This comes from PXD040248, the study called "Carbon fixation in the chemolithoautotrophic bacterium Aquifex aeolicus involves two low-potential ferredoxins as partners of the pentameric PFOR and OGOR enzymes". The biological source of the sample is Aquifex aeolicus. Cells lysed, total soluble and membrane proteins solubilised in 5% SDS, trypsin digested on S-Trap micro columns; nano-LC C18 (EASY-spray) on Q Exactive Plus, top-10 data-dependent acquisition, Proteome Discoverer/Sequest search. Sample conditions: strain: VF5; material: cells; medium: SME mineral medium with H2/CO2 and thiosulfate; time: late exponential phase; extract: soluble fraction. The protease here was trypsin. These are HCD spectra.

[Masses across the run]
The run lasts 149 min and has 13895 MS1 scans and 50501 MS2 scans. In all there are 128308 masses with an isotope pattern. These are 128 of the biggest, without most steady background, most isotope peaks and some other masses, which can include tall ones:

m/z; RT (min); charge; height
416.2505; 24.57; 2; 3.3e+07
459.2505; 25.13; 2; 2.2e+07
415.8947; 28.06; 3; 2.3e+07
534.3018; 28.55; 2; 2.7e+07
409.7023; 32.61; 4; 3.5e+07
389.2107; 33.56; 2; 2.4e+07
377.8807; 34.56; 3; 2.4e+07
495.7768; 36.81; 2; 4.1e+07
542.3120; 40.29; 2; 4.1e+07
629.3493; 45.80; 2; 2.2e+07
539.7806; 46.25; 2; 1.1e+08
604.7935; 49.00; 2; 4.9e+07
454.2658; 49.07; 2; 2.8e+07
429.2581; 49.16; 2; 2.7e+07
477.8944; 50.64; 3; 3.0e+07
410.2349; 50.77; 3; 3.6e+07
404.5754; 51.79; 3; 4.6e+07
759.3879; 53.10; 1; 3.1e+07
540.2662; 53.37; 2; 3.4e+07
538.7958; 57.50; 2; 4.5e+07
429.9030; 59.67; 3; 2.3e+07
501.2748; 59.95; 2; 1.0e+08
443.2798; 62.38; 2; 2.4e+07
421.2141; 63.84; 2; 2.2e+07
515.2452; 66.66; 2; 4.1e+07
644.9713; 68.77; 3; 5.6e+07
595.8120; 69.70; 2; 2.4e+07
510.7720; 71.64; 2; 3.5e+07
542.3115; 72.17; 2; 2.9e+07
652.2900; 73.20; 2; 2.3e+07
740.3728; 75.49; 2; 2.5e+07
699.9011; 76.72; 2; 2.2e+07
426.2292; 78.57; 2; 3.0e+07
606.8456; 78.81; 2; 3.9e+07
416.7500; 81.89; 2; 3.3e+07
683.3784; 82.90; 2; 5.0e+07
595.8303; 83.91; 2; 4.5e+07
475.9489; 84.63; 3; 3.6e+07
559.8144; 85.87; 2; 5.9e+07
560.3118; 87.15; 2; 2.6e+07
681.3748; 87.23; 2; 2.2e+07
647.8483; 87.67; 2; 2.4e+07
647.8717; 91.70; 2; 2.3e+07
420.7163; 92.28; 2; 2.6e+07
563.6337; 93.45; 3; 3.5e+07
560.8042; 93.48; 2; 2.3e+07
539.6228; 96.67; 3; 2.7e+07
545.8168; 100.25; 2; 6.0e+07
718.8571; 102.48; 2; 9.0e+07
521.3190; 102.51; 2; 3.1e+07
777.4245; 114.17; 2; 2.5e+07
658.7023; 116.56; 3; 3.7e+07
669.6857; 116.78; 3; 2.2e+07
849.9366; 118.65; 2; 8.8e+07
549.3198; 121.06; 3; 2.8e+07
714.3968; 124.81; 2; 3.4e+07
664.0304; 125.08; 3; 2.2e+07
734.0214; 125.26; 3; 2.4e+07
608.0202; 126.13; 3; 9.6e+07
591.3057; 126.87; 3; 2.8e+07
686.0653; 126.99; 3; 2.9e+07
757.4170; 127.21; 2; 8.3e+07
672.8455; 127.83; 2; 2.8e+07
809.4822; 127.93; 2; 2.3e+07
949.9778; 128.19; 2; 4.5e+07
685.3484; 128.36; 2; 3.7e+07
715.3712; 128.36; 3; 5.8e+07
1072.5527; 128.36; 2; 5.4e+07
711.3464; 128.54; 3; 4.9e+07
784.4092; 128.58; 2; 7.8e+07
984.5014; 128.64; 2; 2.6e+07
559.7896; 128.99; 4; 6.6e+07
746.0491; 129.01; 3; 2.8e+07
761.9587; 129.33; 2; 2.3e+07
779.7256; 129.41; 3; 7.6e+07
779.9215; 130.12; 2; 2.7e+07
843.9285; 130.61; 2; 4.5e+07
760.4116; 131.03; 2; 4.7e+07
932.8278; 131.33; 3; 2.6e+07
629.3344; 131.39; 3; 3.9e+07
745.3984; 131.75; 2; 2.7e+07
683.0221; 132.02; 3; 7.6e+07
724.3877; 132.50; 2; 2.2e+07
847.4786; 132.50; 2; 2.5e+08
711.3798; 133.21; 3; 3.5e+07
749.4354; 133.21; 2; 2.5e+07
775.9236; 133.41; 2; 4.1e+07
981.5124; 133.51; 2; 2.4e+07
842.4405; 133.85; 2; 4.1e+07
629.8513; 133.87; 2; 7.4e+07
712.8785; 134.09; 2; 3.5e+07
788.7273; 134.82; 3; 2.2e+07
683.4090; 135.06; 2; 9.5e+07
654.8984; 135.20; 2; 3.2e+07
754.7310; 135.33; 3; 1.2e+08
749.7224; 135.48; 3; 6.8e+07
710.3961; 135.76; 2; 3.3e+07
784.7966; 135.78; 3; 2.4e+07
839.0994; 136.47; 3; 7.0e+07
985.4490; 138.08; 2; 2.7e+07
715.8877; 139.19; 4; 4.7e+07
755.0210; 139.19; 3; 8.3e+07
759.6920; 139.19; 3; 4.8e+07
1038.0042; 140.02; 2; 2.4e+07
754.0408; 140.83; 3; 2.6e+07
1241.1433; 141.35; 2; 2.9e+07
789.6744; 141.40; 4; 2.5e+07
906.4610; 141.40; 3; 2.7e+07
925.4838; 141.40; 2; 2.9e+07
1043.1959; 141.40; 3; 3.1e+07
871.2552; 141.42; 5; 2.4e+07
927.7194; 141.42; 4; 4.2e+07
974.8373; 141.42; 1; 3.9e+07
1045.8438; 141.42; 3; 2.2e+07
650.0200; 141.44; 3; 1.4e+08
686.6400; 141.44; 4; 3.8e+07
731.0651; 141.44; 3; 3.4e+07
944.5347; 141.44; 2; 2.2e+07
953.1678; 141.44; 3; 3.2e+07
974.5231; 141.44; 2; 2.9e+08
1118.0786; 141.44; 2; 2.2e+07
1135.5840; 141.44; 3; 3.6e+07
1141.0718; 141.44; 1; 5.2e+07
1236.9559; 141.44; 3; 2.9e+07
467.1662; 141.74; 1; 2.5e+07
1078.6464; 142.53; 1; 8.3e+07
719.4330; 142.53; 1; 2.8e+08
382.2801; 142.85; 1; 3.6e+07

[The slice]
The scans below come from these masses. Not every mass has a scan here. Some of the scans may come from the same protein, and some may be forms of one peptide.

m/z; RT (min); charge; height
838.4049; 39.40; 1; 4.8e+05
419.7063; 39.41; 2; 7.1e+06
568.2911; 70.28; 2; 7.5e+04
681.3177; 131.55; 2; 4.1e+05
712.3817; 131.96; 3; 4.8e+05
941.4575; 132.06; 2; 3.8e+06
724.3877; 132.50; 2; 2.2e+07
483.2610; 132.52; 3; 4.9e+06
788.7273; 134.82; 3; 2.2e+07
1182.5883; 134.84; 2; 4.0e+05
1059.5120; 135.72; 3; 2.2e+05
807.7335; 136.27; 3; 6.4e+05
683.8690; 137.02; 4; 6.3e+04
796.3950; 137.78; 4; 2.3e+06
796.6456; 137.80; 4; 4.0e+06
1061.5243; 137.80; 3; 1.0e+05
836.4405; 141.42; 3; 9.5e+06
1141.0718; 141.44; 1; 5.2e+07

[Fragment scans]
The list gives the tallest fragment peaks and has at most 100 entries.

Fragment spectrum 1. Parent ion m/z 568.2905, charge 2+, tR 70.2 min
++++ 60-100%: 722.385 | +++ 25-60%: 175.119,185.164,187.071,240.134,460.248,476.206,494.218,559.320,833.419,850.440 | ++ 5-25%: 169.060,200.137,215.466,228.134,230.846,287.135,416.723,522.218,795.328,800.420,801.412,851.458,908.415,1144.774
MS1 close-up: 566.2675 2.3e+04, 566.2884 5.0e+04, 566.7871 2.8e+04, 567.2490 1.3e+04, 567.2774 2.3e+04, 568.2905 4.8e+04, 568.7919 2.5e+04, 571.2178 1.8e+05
ID: EGVQYVD(+57.02)LR (moderate, 75%)
From: Glutamine synthetase (glnA, O66514), if the peptide is right
Fragment ions: b2-H2O (169.060); y1 (175.119); b2 (187.071); VQ-CO internal (200.137); VQ internal (228.134); y6-H2O^2 (416.723); y3 (460.248); y4 (559.320); y5 (722.385); y6-NH3 (833.419); y6 (850.440)

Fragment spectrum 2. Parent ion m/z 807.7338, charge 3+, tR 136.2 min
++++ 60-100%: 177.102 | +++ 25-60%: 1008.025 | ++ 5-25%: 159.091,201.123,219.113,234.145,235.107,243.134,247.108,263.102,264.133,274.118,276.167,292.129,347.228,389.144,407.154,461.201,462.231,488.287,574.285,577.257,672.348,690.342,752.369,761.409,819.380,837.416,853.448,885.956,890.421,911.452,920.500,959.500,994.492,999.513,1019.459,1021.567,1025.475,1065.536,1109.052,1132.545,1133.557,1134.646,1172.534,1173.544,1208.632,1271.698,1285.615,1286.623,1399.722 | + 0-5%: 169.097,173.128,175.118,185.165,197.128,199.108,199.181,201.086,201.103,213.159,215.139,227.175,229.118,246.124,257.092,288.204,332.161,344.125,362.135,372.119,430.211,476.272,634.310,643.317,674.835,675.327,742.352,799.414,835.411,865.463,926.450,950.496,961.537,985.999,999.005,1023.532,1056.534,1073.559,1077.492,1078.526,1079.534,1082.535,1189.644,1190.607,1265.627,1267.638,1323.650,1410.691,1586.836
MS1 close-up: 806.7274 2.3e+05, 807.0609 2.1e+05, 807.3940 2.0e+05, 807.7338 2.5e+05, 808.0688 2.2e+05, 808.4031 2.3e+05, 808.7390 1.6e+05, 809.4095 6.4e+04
ID: (+57.02)-FSDPFGQWQHLTIPAYEISK (high, 85%)
From: Glutamine synthetase (glnA, O66514)
Fragment ions: Imm-W (159.091); PA internal (169.097); IS-CO internal (173.128); a1 (177.102); LT-H2O internal (197.128); IS internal (201.123); LT internal (215.139); y2 (234.145); AY internal (235.107); EI internal (243.134); a2 (264.133); b2-H2O (274.118); b2 (292.129); PAY internal (332.161); y3 (347.228); b3-H2O (389.144); b3 (407.154); PFGQ internal (430.211); PAYE internal (461.201); y4 (476.272); PAYEI internal (574.285); y17^3 (672.348); y15^2 (885.956); y8 (920.500); y16-H2O^2 (950.496); y16^2 (959.500); y17-H2O^2 (999.005); y17-NH3^2 (999.513); y17^2 (1008.025); y9 (1021.567); y18-H2O^2 (1056.534); y18^2 (1065.536); y19^2 (1109.052); y10 (1134.646); y11 (1271.698)

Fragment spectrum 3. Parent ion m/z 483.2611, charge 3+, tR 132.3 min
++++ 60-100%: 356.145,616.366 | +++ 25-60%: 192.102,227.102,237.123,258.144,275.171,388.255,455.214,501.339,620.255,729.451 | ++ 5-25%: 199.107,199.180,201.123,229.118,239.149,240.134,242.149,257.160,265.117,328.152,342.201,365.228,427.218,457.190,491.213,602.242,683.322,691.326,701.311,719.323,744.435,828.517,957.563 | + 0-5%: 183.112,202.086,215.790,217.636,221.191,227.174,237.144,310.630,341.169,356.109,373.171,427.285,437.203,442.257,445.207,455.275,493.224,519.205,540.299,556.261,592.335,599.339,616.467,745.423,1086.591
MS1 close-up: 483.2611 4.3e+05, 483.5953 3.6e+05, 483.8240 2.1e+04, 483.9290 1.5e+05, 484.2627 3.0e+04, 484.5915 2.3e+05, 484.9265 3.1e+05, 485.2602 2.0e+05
ID: YTPEEVLDLIQK (very high, 99%)
From: Glutamine synthetase (glnA, O66514)
Fragment ions: TP internal (199.107); LI-CO internal (199.180); EV-CO internal (201.123); PE internal (227.102); LI internal (227.174); EV internal (229.118); a2 (237.123); IQ internal (242.149); y2-H2O (257.160); y2-NH3 (258.144); b2 (265.117); y2 (275.171); TPE internal (328.152); EVL internal (342.201); PEE internal (356.145); y6^2 (365.228); y3 (388.255); PEEV internal (455.214); TPEE internal (457.190); b4 (491.213); y4 (501.339); y10^2 (592.335); y5-NH3 (599.339); b5-H2O (602.242); y5 (616.366); b5 (620.255); PEEVLD internal (683.322); a6 (691.326); b6-H2O (701.311); b6 (719.323); y6 (729.451); y7 (828.517); y8 (957.563)

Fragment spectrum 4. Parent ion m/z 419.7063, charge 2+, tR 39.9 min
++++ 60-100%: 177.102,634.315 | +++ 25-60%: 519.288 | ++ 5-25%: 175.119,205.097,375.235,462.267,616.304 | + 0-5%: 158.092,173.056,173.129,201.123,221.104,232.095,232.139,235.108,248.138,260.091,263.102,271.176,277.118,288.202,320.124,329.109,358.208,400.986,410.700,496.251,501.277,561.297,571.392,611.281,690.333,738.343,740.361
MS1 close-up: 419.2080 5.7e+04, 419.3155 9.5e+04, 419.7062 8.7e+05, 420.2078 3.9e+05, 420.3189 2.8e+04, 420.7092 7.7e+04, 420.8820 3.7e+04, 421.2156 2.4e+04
ID: GFDGSSIR (very high, 99%)
From: Glutamine synthetase (glnA, O66514)
Fragment ions: y1-NH3 (158.092); DG internal (173.056); SI-CO internal (173.129); y1 (175.119); a2 (177.102); SI internal (201.123); b2 (205.097); GSS internal (232.095); FD-CO internal (235.108); FD internal (263.102); y2-NH3 (271.176); y2 (288.202); b3 (320.124); y3-NH3 (358.208); y3 (375.235); precursor-H2O^2 (410.700); y4 (462.267); y5-H2O (501.277); y5 (519.288); y6-H2O (616.304); y6 (634.315)

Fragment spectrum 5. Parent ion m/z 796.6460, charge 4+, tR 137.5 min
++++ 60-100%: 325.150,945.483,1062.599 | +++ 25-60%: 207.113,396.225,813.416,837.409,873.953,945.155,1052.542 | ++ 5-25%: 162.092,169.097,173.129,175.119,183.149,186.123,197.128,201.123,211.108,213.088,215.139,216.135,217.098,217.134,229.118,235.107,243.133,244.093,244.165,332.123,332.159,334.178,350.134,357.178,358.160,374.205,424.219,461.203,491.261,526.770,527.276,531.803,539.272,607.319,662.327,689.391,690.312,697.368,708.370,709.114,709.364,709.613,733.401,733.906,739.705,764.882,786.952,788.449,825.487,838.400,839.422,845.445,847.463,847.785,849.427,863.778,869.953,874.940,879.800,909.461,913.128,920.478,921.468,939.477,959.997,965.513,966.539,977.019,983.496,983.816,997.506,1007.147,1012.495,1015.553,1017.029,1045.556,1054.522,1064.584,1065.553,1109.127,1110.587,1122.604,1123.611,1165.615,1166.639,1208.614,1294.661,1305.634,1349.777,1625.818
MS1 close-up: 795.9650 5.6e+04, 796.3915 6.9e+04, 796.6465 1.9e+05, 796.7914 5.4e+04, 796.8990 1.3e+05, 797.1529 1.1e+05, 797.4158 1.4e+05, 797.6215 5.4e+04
ID: FSDPFGQWQHLTIPAYEISKETFEVGR via the M+1 peak (very high, 99%)
From: Glutamine synthetase (glnA, O66514)
Fragment ions: y1 (175.119); a2 (207.113); b2-H2O (217.098); b2 (235.107); b3-H2O (332.123); PAY internal (332.159); b3 (350.134); PAYE internal (461.203); y9^2 (526.770); y9^2 M+1 (527.276); y5 (607.319); y18^3 (697.368); y6 (708.370); y24^4 (709.114); y24^4 M+1 (709.364); y24^4 M+2 (709.613); y13^2 (764.882); y14^2 (813.416); y7 (837.409); y22^3 (863.778); y15^2 (869.953); y16^2 (920.478); y24^3 (945.155); y24^3 M+1 (945.483); y8 (965.513); y17^2 (977.019); y25^3 (983.496); y26^3 (1012.495); y18^2 (1045.556); y9 (1052.542); y10 (1165.615); y11 (1294.661); y14 (1625.818)

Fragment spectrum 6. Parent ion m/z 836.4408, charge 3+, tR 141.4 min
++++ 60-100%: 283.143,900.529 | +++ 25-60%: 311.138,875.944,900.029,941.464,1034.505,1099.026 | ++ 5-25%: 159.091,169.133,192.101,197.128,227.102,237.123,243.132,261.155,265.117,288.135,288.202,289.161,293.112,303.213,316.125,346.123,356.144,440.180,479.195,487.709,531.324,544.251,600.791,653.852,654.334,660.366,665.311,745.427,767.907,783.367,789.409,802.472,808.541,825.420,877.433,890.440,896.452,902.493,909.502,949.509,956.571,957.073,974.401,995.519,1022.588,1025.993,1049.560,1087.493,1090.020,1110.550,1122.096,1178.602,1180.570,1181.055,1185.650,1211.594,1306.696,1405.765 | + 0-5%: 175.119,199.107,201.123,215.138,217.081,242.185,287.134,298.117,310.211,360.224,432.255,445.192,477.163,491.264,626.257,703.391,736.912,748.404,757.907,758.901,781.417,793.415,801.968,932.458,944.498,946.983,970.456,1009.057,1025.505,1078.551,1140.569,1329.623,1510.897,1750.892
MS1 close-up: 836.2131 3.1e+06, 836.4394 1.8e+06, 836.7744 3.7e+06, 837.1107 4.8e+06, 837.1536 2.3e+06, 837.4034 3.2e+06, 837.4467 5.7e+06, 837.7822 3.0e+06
ID: YTPEEVLDLIQKEGVQYVDLR (very low, 35%)
From: Glutamine synthetase (glnA, O66514), if the peptide is right
Fragment ions: y1 (175.119); a2 (237.123); b2 (265.117); y2 (288.202); y19^3 (748.404); y6 (793.415); y8 (949.509); y17^2 (1009.057); y9 (1078.551); b19^2 (1110.550); y19^2 (1122.096)

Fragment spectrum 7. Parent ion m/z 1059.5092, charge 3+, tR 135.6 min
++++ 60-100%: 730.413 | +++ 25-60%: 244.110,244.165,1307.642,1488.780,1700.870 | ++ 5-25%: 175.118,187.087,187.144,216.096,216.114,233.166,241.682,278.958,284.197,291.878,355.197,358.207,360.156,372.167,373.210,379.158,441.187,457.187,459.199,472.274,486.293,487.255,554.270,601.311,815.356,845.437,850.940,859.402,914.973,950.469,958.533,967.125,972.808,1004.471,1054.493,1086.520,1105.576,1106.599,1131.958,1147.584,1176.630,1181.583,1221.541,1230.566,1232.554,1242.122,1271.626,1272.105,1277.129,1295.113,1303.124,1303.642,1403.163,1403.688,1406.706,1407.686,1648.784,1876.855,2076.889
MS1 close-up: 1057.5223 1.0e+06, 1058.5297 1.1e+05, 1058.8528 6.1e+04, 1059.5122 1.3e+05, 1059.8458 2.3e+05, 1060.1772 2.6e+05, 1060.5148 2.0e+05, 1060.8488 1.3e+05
ID: GWQSINESDM(+15.99)LAKPDPNTAFIDPFIEPK (very high, 99%)
From: Glutamine synthetase (glnA, O66514)
Fragment ions: QS internal (216.096); a2 (216.114); b2 (244.110); y2 (244.165); y3-H2O (355.197); DPF internal (360.156); b3 (372.167); y3 (373.210); b4-H2O (441.187); b4 (459.199); y4 (486.293); PFIE internal (487.255); b5-H2O (554.270); y6 (730.413); b7 (815.356); y7 (845.437); y15^2 (850.940); y16^2 (914.973); y8 (958.533); y9 (1105.576); y10 (1176.630); y21^2 (1181.583); y23^2 (1303.124); y25^2 (1403.163); y13 (1488.780); y15 (1700.870)

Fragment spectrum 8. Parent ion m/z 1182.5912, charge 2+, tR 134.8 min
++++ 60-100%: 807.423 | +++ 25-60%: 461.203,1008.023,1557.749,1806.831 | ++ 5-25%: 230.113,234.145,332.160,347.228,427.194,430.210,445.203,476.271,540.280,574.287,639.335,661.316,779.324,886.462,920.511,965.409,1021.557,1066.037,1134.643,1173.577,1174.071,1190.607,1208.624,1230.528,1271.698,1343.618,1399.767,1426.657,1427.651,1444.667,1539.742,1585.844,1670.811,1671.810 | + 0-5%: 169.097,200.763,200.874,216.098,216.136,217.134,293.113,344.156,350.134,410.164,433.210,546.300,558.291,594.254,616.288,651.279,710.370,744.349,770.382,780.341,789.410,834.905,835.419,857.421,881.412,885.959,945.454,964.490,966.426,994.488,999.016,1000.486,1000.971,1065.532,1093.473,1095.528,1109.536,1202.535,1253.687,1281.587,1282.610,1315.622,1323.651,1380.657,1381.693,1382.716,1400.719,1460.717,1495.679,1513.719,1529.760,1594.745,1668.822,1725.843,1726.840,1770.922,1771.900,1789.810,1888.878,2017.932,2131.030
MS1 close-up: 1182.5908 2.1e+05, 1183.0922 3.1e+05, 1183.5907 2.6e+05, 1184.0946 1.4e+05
Relative to scan 2, the neutral mass is about 57.01 Da lighter. The peaks in common include scan 2's y4, y8, y9, y10, y11, y15^2, y17^2 and y18^2. Moved by the same mass: that scan's b3 to 350.134.
ID: FSDPFGQWQHLTIPAYEISK (very high, 99%)
From: Glutamine synthetase (glnA, O66514)
Fragment ions: PA internal (169.097); y2-H2O (216.136); y2 (234.145); YE internal (293.113); PAY internal (332.160); y3 (347.228); b3 (350.134); PFGQ internal (430.210); PAYE internal (461.203); y4 (476.271); PAYEI internal (574.287); b5 (594.254); PFGQW internal (616.288); y5 (639.335); b6 (651.279); PAYEIS internal (661.316); y6 (710.370); PFGQWQ internal (744.349); b13-H2O^2 (770.382); y7-H2O (789.410); y7 (807.423); y15^2 (885.959); y15^2 M+1 (886.462); y8 (920.511); b8 (965.409); y17-H2O^2 (999.016); b17-NH3^2 (1000.971); y17^2 (1008.023); y9 (1021.557); y18^2 (1065.532); y18^2 M+1 (1066.037); b9 (1093.473); b19^2 (1109.536); y10 (1134.643); precursor-H2O^2 (1173.577); precursor-NH3^2 (1174.071); a10 (1202.535); b10 (1230.528); y11-H2O (1253.687); y11 (1271.698); a11 (1315.622); b11 (1343.618); y12-NH3 (1382.716); y12 (1399.767); b12-H2O (1426.657); b12-NH3 (1427.651); b12 (1444.667); a13 (1529.760); b13-H2O (1539.742); b13 (1557.749); y13 (1585.844); b15 (1725.843); b15 M+1 (1726.840); y15 (1770.922); b16 (1888.878); b17 (2017.932); b18 (2131.030)

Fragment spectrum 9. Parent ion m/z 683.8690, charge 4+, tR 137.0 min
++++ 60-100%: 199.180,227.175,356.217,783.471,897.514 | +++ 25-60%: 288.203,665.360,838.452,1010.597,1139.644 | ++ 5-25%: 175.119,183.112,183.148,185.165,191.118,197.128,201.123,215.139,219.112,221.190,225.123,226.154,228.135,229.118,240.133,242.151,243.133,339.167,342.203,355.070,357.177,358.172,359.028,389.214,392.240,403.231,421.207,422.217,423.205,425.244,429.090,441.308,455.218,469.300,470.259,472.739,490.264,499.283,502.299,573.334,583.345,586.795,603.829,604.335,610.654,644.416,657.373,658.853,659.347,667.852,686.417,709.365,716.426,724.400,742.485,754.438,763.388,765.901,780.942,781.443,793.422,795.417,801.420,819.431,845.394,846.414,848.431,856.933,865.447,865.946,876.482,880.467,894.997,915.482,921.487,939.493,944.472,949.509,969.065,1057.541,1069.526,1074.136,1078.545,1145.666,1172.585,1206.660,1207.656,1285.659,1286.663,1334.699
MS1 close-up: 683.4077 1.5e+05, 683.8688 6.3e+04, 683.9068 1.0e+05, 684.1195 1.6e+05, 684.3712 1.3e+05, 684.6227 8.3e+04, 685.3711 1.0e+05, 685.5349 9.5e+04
ID: PKYTPEEVLDLIQKEGVQYVDLR (very high, 99%)
From: Glutamine synthetase (glnA, O66514)
Fragment ions: y1 (175.119); b2 (226.154); y2 (288.203); EVL internal (342.203); b3 (389.214); y3 (403.231); b7^2 (423.205); DLIQ internal (470.259); b8^2 (472.739); b4 (490.264); IQKE internal (499.283); y4 (502.299); b10^2 (586.795); y10^2 (603.829); y11-H2O^2 (658.853); y11-NH3^2 (659.347); y5 (665.360); y11^2 (667.852); y12^2 (724.400); y13^2 (780.942); y13^2 M+1 (781.443); y6 (793.422); b14-NH3^2 (819.431); y14^2 (838.452); b7 (845.394); y15^2 (894.997); b8 (944.472); y8 (949.509); b9 (1057.541); y9 (1078.545); b10 (1172.585); y10 (1206.660); y10 M+1 (1207.656); b11 (1285.659); b11 M+1 (1286.663); y11 (1334.699)
Probably co-isolated: LLEINPLAIVDR (2+, m/z 683.41): b2 (227.175); b3 (356.217); b4 (469.300); y5 (573.334); b5 (583.345); y6 (686.417); y7 (783.471); y8 (897.514); y9 (1010.597); y10 (1139.644)

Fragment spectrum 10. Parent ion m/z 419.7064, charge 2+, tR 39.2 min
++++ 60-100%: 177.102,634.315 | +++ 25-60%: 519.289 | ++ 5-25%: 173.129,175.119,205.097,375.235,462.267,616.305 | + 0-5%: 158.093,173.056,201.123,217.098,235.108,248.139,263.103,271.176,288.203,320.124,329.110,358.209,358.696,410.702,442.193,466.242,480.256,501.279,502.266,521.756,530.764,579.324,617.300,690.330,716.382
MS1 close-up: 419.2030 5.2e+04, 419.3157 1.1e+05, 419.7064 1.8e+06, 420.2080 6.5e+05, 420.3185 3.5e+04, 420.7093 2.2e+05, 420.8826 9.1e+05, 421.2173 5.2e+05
The same precursor as scan 4. Shared peaks include that scan's b2, b3, y1, y2, y3, y4, y5 and y6.
ID: GFDGSSIR (very high, 99%)
From: Glutamine synthetase (glnA, O66514)
Fragment ions: y1-NH3 (158.093); DG internal (173.056); SI-CO internal (173.129); y1 (175.119); a2 (177.102); SI internal (201.123); b2 (205.097); FD-CO internal (235.108); FD internal (263.103); y2-NH3 (271.176); y2 (288.203); b3 (320.124); y3-NH3 (358.209); y3 (375.235); precursor-H2O^2 (410.702); y4 (462.267); y5-H2O (501.279); y5-NH3 (502.266); y5 (519.289); y6-H2O (616.305); y6 (634.315)

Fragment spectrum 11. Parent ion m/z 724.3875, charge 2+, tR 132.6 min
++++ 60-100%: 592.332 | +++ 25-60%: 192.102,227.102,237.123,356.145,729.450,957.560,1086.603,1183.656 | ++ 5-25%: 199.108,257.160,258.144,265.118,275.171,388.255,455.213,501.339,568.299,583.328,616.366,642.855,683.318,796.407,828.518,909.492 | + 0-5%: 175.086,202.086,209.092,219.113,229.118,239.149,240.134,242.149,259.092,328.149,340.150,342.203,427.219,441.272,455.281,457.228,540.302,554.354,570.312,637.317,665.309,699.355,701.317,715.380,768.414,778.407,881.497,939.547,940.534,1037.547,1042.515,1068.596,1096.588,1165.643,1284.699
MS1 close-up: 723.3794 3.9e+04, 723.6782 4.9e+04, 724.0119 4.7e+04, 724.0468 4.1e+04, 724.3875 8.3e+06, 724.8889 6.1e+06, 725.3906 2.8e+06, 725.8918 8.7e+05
The same neutral mass as scan 3, at another charge and at about the same time. Shared peaks include that scan's y2, y3, y4, y5, y6, y7, y8 and y10^2.
ID: YTPEEVLDLIQK (very high, 99%)
From: Glutamine synthetase (glnA, O66514)
Fragment ions: TP internal (199.108); PE-H2O internal (209.092); PE internal (227.102); EV internal (229.118); a2 (237.123); IQ internal (242.149); y2-H2O (257.160); y2-NH3 (258.144); EE internal (259.092); b2 (265.118); y2 (275.171); TPE internal (328.149); EVL internal (342.203); PEE internal (356.145); y3 (388.255); VLDL internal (441.272); PEEV internal (455.213); EVLD internal (457.228); y4 (501.339); PEEVL internal (568.299); y10-H2O^2 (583.328); y10^2 (592.332); y5 (616.366); y11^2 (642.855); b6-H2O (701.317); precursor-H2O^2 (715.380); y6 (729.450); y7 (828.518); y8-H2O (939.547); y8-NH3 (940.534); y8 (957.560); b9-H2O (1042.515); y9-H2O (1068.596); y9 (1086.603); y10-H2O (1165.643); y10 (1183.656); y11 (1284.699)

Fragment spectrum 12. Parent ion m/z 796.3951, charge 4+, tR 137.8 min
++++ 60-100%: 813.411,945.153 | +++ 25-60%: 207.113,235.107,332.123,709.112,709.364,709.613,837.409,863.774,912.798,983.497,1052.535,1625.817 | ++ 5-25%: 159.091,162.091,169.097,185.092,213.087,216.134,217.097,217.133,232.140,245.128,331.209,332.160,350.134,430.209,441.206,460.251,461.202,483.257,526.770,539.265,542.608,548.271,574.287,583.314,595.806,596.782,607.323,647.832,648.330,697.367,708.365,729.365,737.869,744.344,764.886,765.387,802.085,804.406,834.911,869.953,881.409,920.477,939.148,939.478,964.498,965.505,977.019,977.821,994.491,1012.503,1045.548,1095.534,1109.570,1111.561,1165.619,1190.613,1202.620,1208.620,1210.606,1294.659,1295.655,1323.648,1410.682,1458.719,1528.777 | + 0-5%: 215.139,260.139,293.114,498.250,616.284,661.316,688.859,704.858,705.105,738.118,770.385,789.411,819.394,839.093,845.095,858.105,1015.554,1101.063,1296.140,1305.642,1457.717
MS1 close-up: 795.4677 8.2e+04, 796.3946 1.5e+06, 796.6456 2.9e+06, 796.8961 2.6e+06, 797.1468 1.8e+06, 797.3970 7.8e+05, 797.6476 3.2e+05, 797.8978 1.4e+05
Against scan 8, this peptide measures about 818.38 Da heavier. Shared peaks include scan 8's b3. Shifted by that mass: that scan's y2 to 1052.535 (y9 here), y3 to 1165.619 (y10 here), y4 to 1294.659 (y11 here), y5 to 1457.717 (y12 here), y6 to 1528.777 (y13 here).
ID: FSDPFGQWQHLTIPAYEISKETFEVGR (very high, 99%)
From: Glutamine synthetase (glnA, O66514)
Fragment ions: Imm-W (159.091); PA internal (169.097); DP-CO internal (185.092); a2 (207.113); DP internal (213.087); LT internal (215.139); SK internal (216.134); b2-H2O (217.097); PF-CO internal (217.133); y2 (232.140); b2 (235.107); PF internal (245.128); YE internal (293.114); y3 (331.209); b3-H2O (332.123); PAY internal (332.160); b3 (350.134); PFGQ internal (430.209); y4 (460.251); PAYE internal (461.202); y8^2 (483.257); y9^2 (526.770); y14^3 (542.608); PAYEI internal (574.287); y10^2 (583.314); y5 (607.323); PFGQW internal (616.284); y11^2 (647.832); y11^2 M+1 (648.330); PAYEIS internal (661.316); y18^3 (697.367); y6 (708.365); y24^4 (709.112); y24^4 M+1 (709.364); y24^4 M+2 (709.613); y12^2 (729.365); y25^4 (737.869); y25^4 M+1 (738.118); PFGQWQ internal (744.344); y13^2 (764.886); y13^2 M+1 (765.387); y20^3 (802.085); y14-H2O^2 (804.406); y14^2 (813.411); y7-H2O (819.394); y7 (837.409); y22^3 (863.774); y15^2 (869.953); y23^3 (912.798); y16^2 (920.477); y24^3 (945.153); y8 (965.505); y17^2 (977.019); y25^3 (983.497); y26^3 (1012.503); y18^2 (1045.548); y9 (1052.535); y19-NH3^2 (1101.063); y19^2 (1109.570); y10 (1165.619); y20^2 (1202.620); y11 (1294.659); y11 M+1 (1295.655); y12 (1457.717); y12 M+1 (1458.719); y13 (1528.777); y14 (1625.817)

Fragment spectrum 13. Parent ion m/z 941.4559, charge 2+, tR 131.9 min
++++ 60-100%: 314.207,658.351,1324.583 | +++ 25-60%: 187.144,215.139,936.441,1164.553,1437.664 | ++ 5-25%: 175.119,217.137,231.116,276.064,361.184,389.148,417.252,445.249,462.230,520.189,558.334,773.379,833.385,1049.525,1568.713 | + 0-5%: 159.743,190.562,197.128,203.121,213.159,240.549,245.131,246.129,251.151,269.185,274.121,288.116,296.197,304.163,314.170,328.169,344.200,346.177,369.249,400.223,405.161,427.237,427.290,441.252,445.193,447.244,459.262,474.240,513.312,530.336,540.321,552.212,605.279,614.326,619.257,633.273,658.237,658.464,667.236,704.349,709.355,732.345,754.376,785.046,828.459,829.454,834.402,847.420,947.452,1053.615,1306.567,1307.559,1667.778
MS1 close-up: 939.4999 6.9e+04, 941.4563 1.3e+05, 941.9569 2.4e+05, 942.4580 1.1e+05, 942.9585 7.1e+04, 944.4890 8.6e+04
ID: TLVMIC(+57.02)DIYDPVTGER (very high, 99%)
From: Glutamine synthetase (glnA, O66514)
Fragment ions: y1 (175.119); a2 (187.144); b2-H2O (197.128); VM-CO internal (203.121); LV internal (213.159); b2 (215.139); MI-CO internal (217.137); VM internal (231.116); MI internal (245.131); IC(+57.02)-CO internal (246.129); IC(+57.02) internal (274.121); C(+57.02)D internal (276.064); b3-H2O (296.197); y2 (304.163); b3 (314.207); LVM internal (344.200); y3 (361.184); IC(+57.02)D internal (389.148); MIC(+57.02) internal (405.161); a4 (417.252); b4-H2O (427.237); b4 (445.249); y4 (462.230); MIC(+57.02)D internal (520.189); a5 (530.336); b5-H2O (540.321); C(+57.02)DIY internal (552.212); b5 (558.334); y6 (658.351); y7 (773.379); b7 (833.385); y8 (936.441); y9 (1049.525); y10 (1164.553); y11-H2O (1306.567); y11-NH3 (1307.559); y11 (1324.583); y12 (1437.664); y13 (1568.713); y14 (1667.778)

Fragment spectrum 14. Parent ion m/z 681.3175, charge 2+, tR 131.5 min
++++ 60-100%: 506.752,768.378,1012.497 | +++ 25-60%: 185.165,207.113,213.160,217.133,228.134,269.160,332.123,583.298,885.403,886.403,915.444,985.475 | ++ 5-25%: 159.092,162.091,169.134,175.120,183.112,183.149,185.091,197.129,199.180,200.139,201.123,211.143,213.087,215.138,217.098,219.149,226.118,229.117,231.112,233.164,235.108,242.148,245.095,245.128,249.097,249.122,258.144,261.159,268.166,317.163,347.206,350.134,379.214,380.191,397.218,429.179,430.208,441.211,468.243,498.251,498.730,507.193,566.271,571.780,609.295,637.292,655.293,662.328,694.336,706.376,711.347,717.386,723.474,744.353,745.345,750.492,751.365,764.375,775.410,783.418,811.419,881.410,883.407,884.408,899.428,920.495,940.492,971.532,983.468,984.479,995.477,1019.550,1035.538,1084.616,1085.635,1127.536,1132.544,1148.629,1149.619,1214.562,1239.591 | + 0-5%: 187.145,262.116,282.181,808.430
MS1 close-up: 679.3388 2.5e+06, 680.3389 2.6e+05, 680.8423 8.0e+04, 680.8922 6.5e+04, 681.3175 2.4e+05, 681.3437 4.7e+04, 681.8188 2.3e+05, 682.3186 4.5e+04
Relative to scan 8, this peptide measures about 1002.55 Da lighter. Shared peaks include scan 8's b3. Moved by the same mass, divided by the ion's charge: scan 8's y12 to 397.218 (y3 here), y13 to 583.298 (y4 here), y15 to 768.378 (y6 here), y17^2 to 506.752 (y8^2 here).
ID: FSDPFGQWQHL (very high, 99%)
From: Glutamine synthetase (glnA, O66514)
Fragment ions: Imm-W (159.092); DP-CO internal (185.091); a2 (207.113); DP internal (213.087); b2-H2O (217.098); PF-CO internal (217.133); b2 (235.108); PF internal (245.128); y2 (269.160); b3-H2O (332.123); b3 (350.134); y3-NH3 (380.191); y3 (397.218); b4-H2O (429.179); PFGQ internal (430.208); y8^2 (506.752); y4-NH3 (566.271); y4 (583.298); y5-NH3 (694.336); y6 (768.378); y7 (915.444); y8-NH3 (995.477); y8 (1012.497); y10 (1214.562)

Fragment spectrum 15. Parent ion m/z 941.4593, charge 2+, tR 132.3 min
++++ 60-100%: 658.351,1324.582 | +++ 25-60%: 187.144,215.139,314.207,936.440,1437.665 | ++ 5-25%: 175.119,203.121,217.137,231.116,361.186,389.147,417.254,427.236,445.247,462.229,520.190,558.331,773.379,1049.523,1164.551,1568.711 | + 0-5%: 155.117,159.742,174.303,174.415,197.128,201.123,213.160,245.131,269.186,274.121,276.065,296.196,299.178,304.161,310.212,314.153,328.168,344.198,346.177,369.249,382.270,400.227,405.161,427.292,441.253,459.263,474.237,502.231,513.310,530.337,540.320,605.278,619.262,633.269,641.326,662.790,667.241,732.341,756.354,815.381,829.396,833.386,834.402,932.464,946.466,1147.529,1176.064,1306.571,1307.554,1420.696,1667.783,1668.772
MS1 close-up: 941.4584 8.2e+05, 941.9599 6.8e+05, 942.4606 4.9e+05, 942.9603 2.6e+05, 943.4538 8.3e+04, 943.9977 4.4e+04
The same precursor as scan 13 and at about the same time. The peaks in common include scan 13's y7, y8, y9, y10, y11, y12, y13 and y14.
ID: TLVMIC(+57.02)DIYDPVTGER (very high, 99%)
From: Glutamine synthetase (glnA, O66514)
Fragment ions: y1 (175.119); a2 (187.144); b2-H2O (197.128); VT internal (201.123); VM-CO internal (203.121); LV internal (213.160); b2 (215.139); MI-CO internal (217.137); VM internal (231.116); MI internal (245.131); IC(+57.02) internal (274.121); C(+57.02)D internal (276.065); b3-H2O (296.196); y2 (304.161); b3 (314.207); LVM internal (344.198); y3 (361.186); IC(+57.02)D internal (389.147); MIC(+57.02) internal (405.161); a4 (417.254); b4-H2O (427.236); b4 (445.247); y4 (462.229); IC(+57.02)DI internal (502.231); MIC(+57.02)D internal (520.190); a5 (530.337); b5-H2O (540.320); b5 (558.331); y6-NH3 (641.326); y6 (658.351); y11^2 (662.790); y7-NH3 (756.354); y7 (773.379); b7-H2O (815.381); b7 (833.386); y8 (936.440); b8 (946.466); y9 (1049.523); y10-NH3 (1147.529); y10 (1164.551); y11-H2O (1306.571); y11-NH3 (1307.554); y11 (1324.582); y12 (1437.665); y13 (1568.711); y14 (1667.783)

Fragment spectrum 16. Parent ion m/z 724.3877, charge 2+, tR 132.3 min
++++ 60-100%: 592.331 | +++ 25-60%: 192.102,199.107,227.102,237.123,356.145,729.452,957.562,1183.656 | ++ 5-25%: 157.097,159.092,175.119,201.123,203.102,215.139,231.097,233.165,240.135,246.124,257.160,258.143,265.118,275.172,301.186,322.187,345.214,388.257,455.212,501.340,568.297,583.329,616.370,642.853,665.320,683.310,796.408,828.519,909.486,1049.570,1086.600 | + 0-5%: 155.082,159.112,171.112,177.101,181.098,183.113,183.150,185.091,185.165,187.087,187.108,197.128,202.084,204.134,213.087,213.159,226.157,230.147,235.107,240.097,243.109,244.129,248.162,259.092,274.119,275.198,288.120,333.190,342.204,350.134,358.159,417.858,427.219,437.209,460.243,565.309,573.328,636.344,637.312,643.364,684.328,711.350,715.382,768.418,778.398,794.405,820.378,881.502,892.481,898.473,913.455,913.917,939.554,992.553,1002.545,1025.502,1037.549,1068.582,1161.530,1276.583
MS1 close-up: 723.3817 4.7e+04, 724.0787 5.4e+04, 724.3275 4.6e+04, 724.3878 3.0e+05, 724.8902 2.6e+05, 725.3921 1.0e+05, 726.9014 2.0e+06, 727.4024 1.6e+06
The same precursor as scan 11 and at about the same time. Recurring here: that scan's y5, y6, y7, y8, y9, y10, y10^2 and y11^2.
ID: YTPEEVLDLIQK (very high, 99%)
From: Glutamine synthetase (glnA, O66514)
Fragment ions: TP-CO internal (171.112); TP-H2O internal (181.098); VL-CO internal (185.165); TP internal (199.107); VL internal (213.159); PE internal (227.102); EE-CO internal (231.097); a2 (237.123); y2-H2O (257.160); y2-NH3 (258.143); EE internal (259.092); b2 (265.118); y2 (275.172); EVL internal (342.204); PEE internal (356.145); EEV internal (358.159); y3 (388.257); PEEV internal (455.212); y4 (501.340); PEEVL internal (568.297); y10-H2O^2 (583.329); y10^2 (592.331); y5 (616.370); y11^2 (642.853); precursor-H2O^2 (715.382); y6 (729.452); y7 (828.519); y8-H2O (939.554); y8 (957.562); y9 (1086.600); y10 (1183.656)

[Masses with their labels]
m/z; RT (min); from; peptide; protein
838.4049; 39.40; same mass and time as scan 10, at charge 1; GFDGSSIR; glnA
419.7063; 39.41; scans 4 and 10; GFDGSSIR; glnA
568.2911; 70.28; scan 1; EGVQYVD(+57.02)LR (uncertain); glnA, if the peptide is right
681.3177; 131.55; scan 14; FSDPFGQWQHL; glnA
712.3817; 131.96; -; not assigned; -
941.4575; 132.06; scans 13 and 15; TLVMIC(+57.02)DIYDPVTGER; glnA
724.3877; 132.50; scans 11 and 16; YTPEEVLDLIQK; glnA
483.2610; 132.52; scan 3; YTPEEVLDLIQK; glnA
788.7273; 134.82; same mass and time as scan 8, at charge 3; FSDPFGQWQHLTIPAYEISK; glnA
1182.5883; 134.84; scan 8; FSDPFGQWQHLTIPAYEISK; glnA
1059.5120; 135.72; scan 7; GWQSINESDM(+15.99)LAKPDPNTAFIDPFIEPK; glnA
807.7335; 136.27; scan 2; (+57.02)-FSDPFGQWQHLTIPAYEISK; glnA
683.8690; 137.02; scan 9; PKYTPEEVLDLIQKEGVQYVDLR; glnA
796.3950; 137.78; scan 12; FSDPFGQWQHLTIPAYEISKETFEVGR; glnA
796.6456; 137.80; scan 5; FSDPFGQWQHLTIPAYEISKETFEVGR via the M+1 peak; glnA
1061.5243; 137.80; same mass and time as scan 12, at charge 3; FSDPFGQWQHLTIPAYEISKETFEVGR; glnA
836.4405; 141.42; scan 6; YTPEEVLDLIQKEGVQYVDLR (only a guess); glnA, if the peptide is right
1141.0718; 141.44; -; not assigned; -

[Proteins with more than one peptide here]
- Scans 2, 3, 4, 5, 7, 8, 9, 10, 11, 12, 13, 14, 15 and 16: 8 peptides of Glutamine synthetase (glnA, O66514). These scans cover residues 2-103 of its 469 residues. Scans 1 and 6 may belong here too.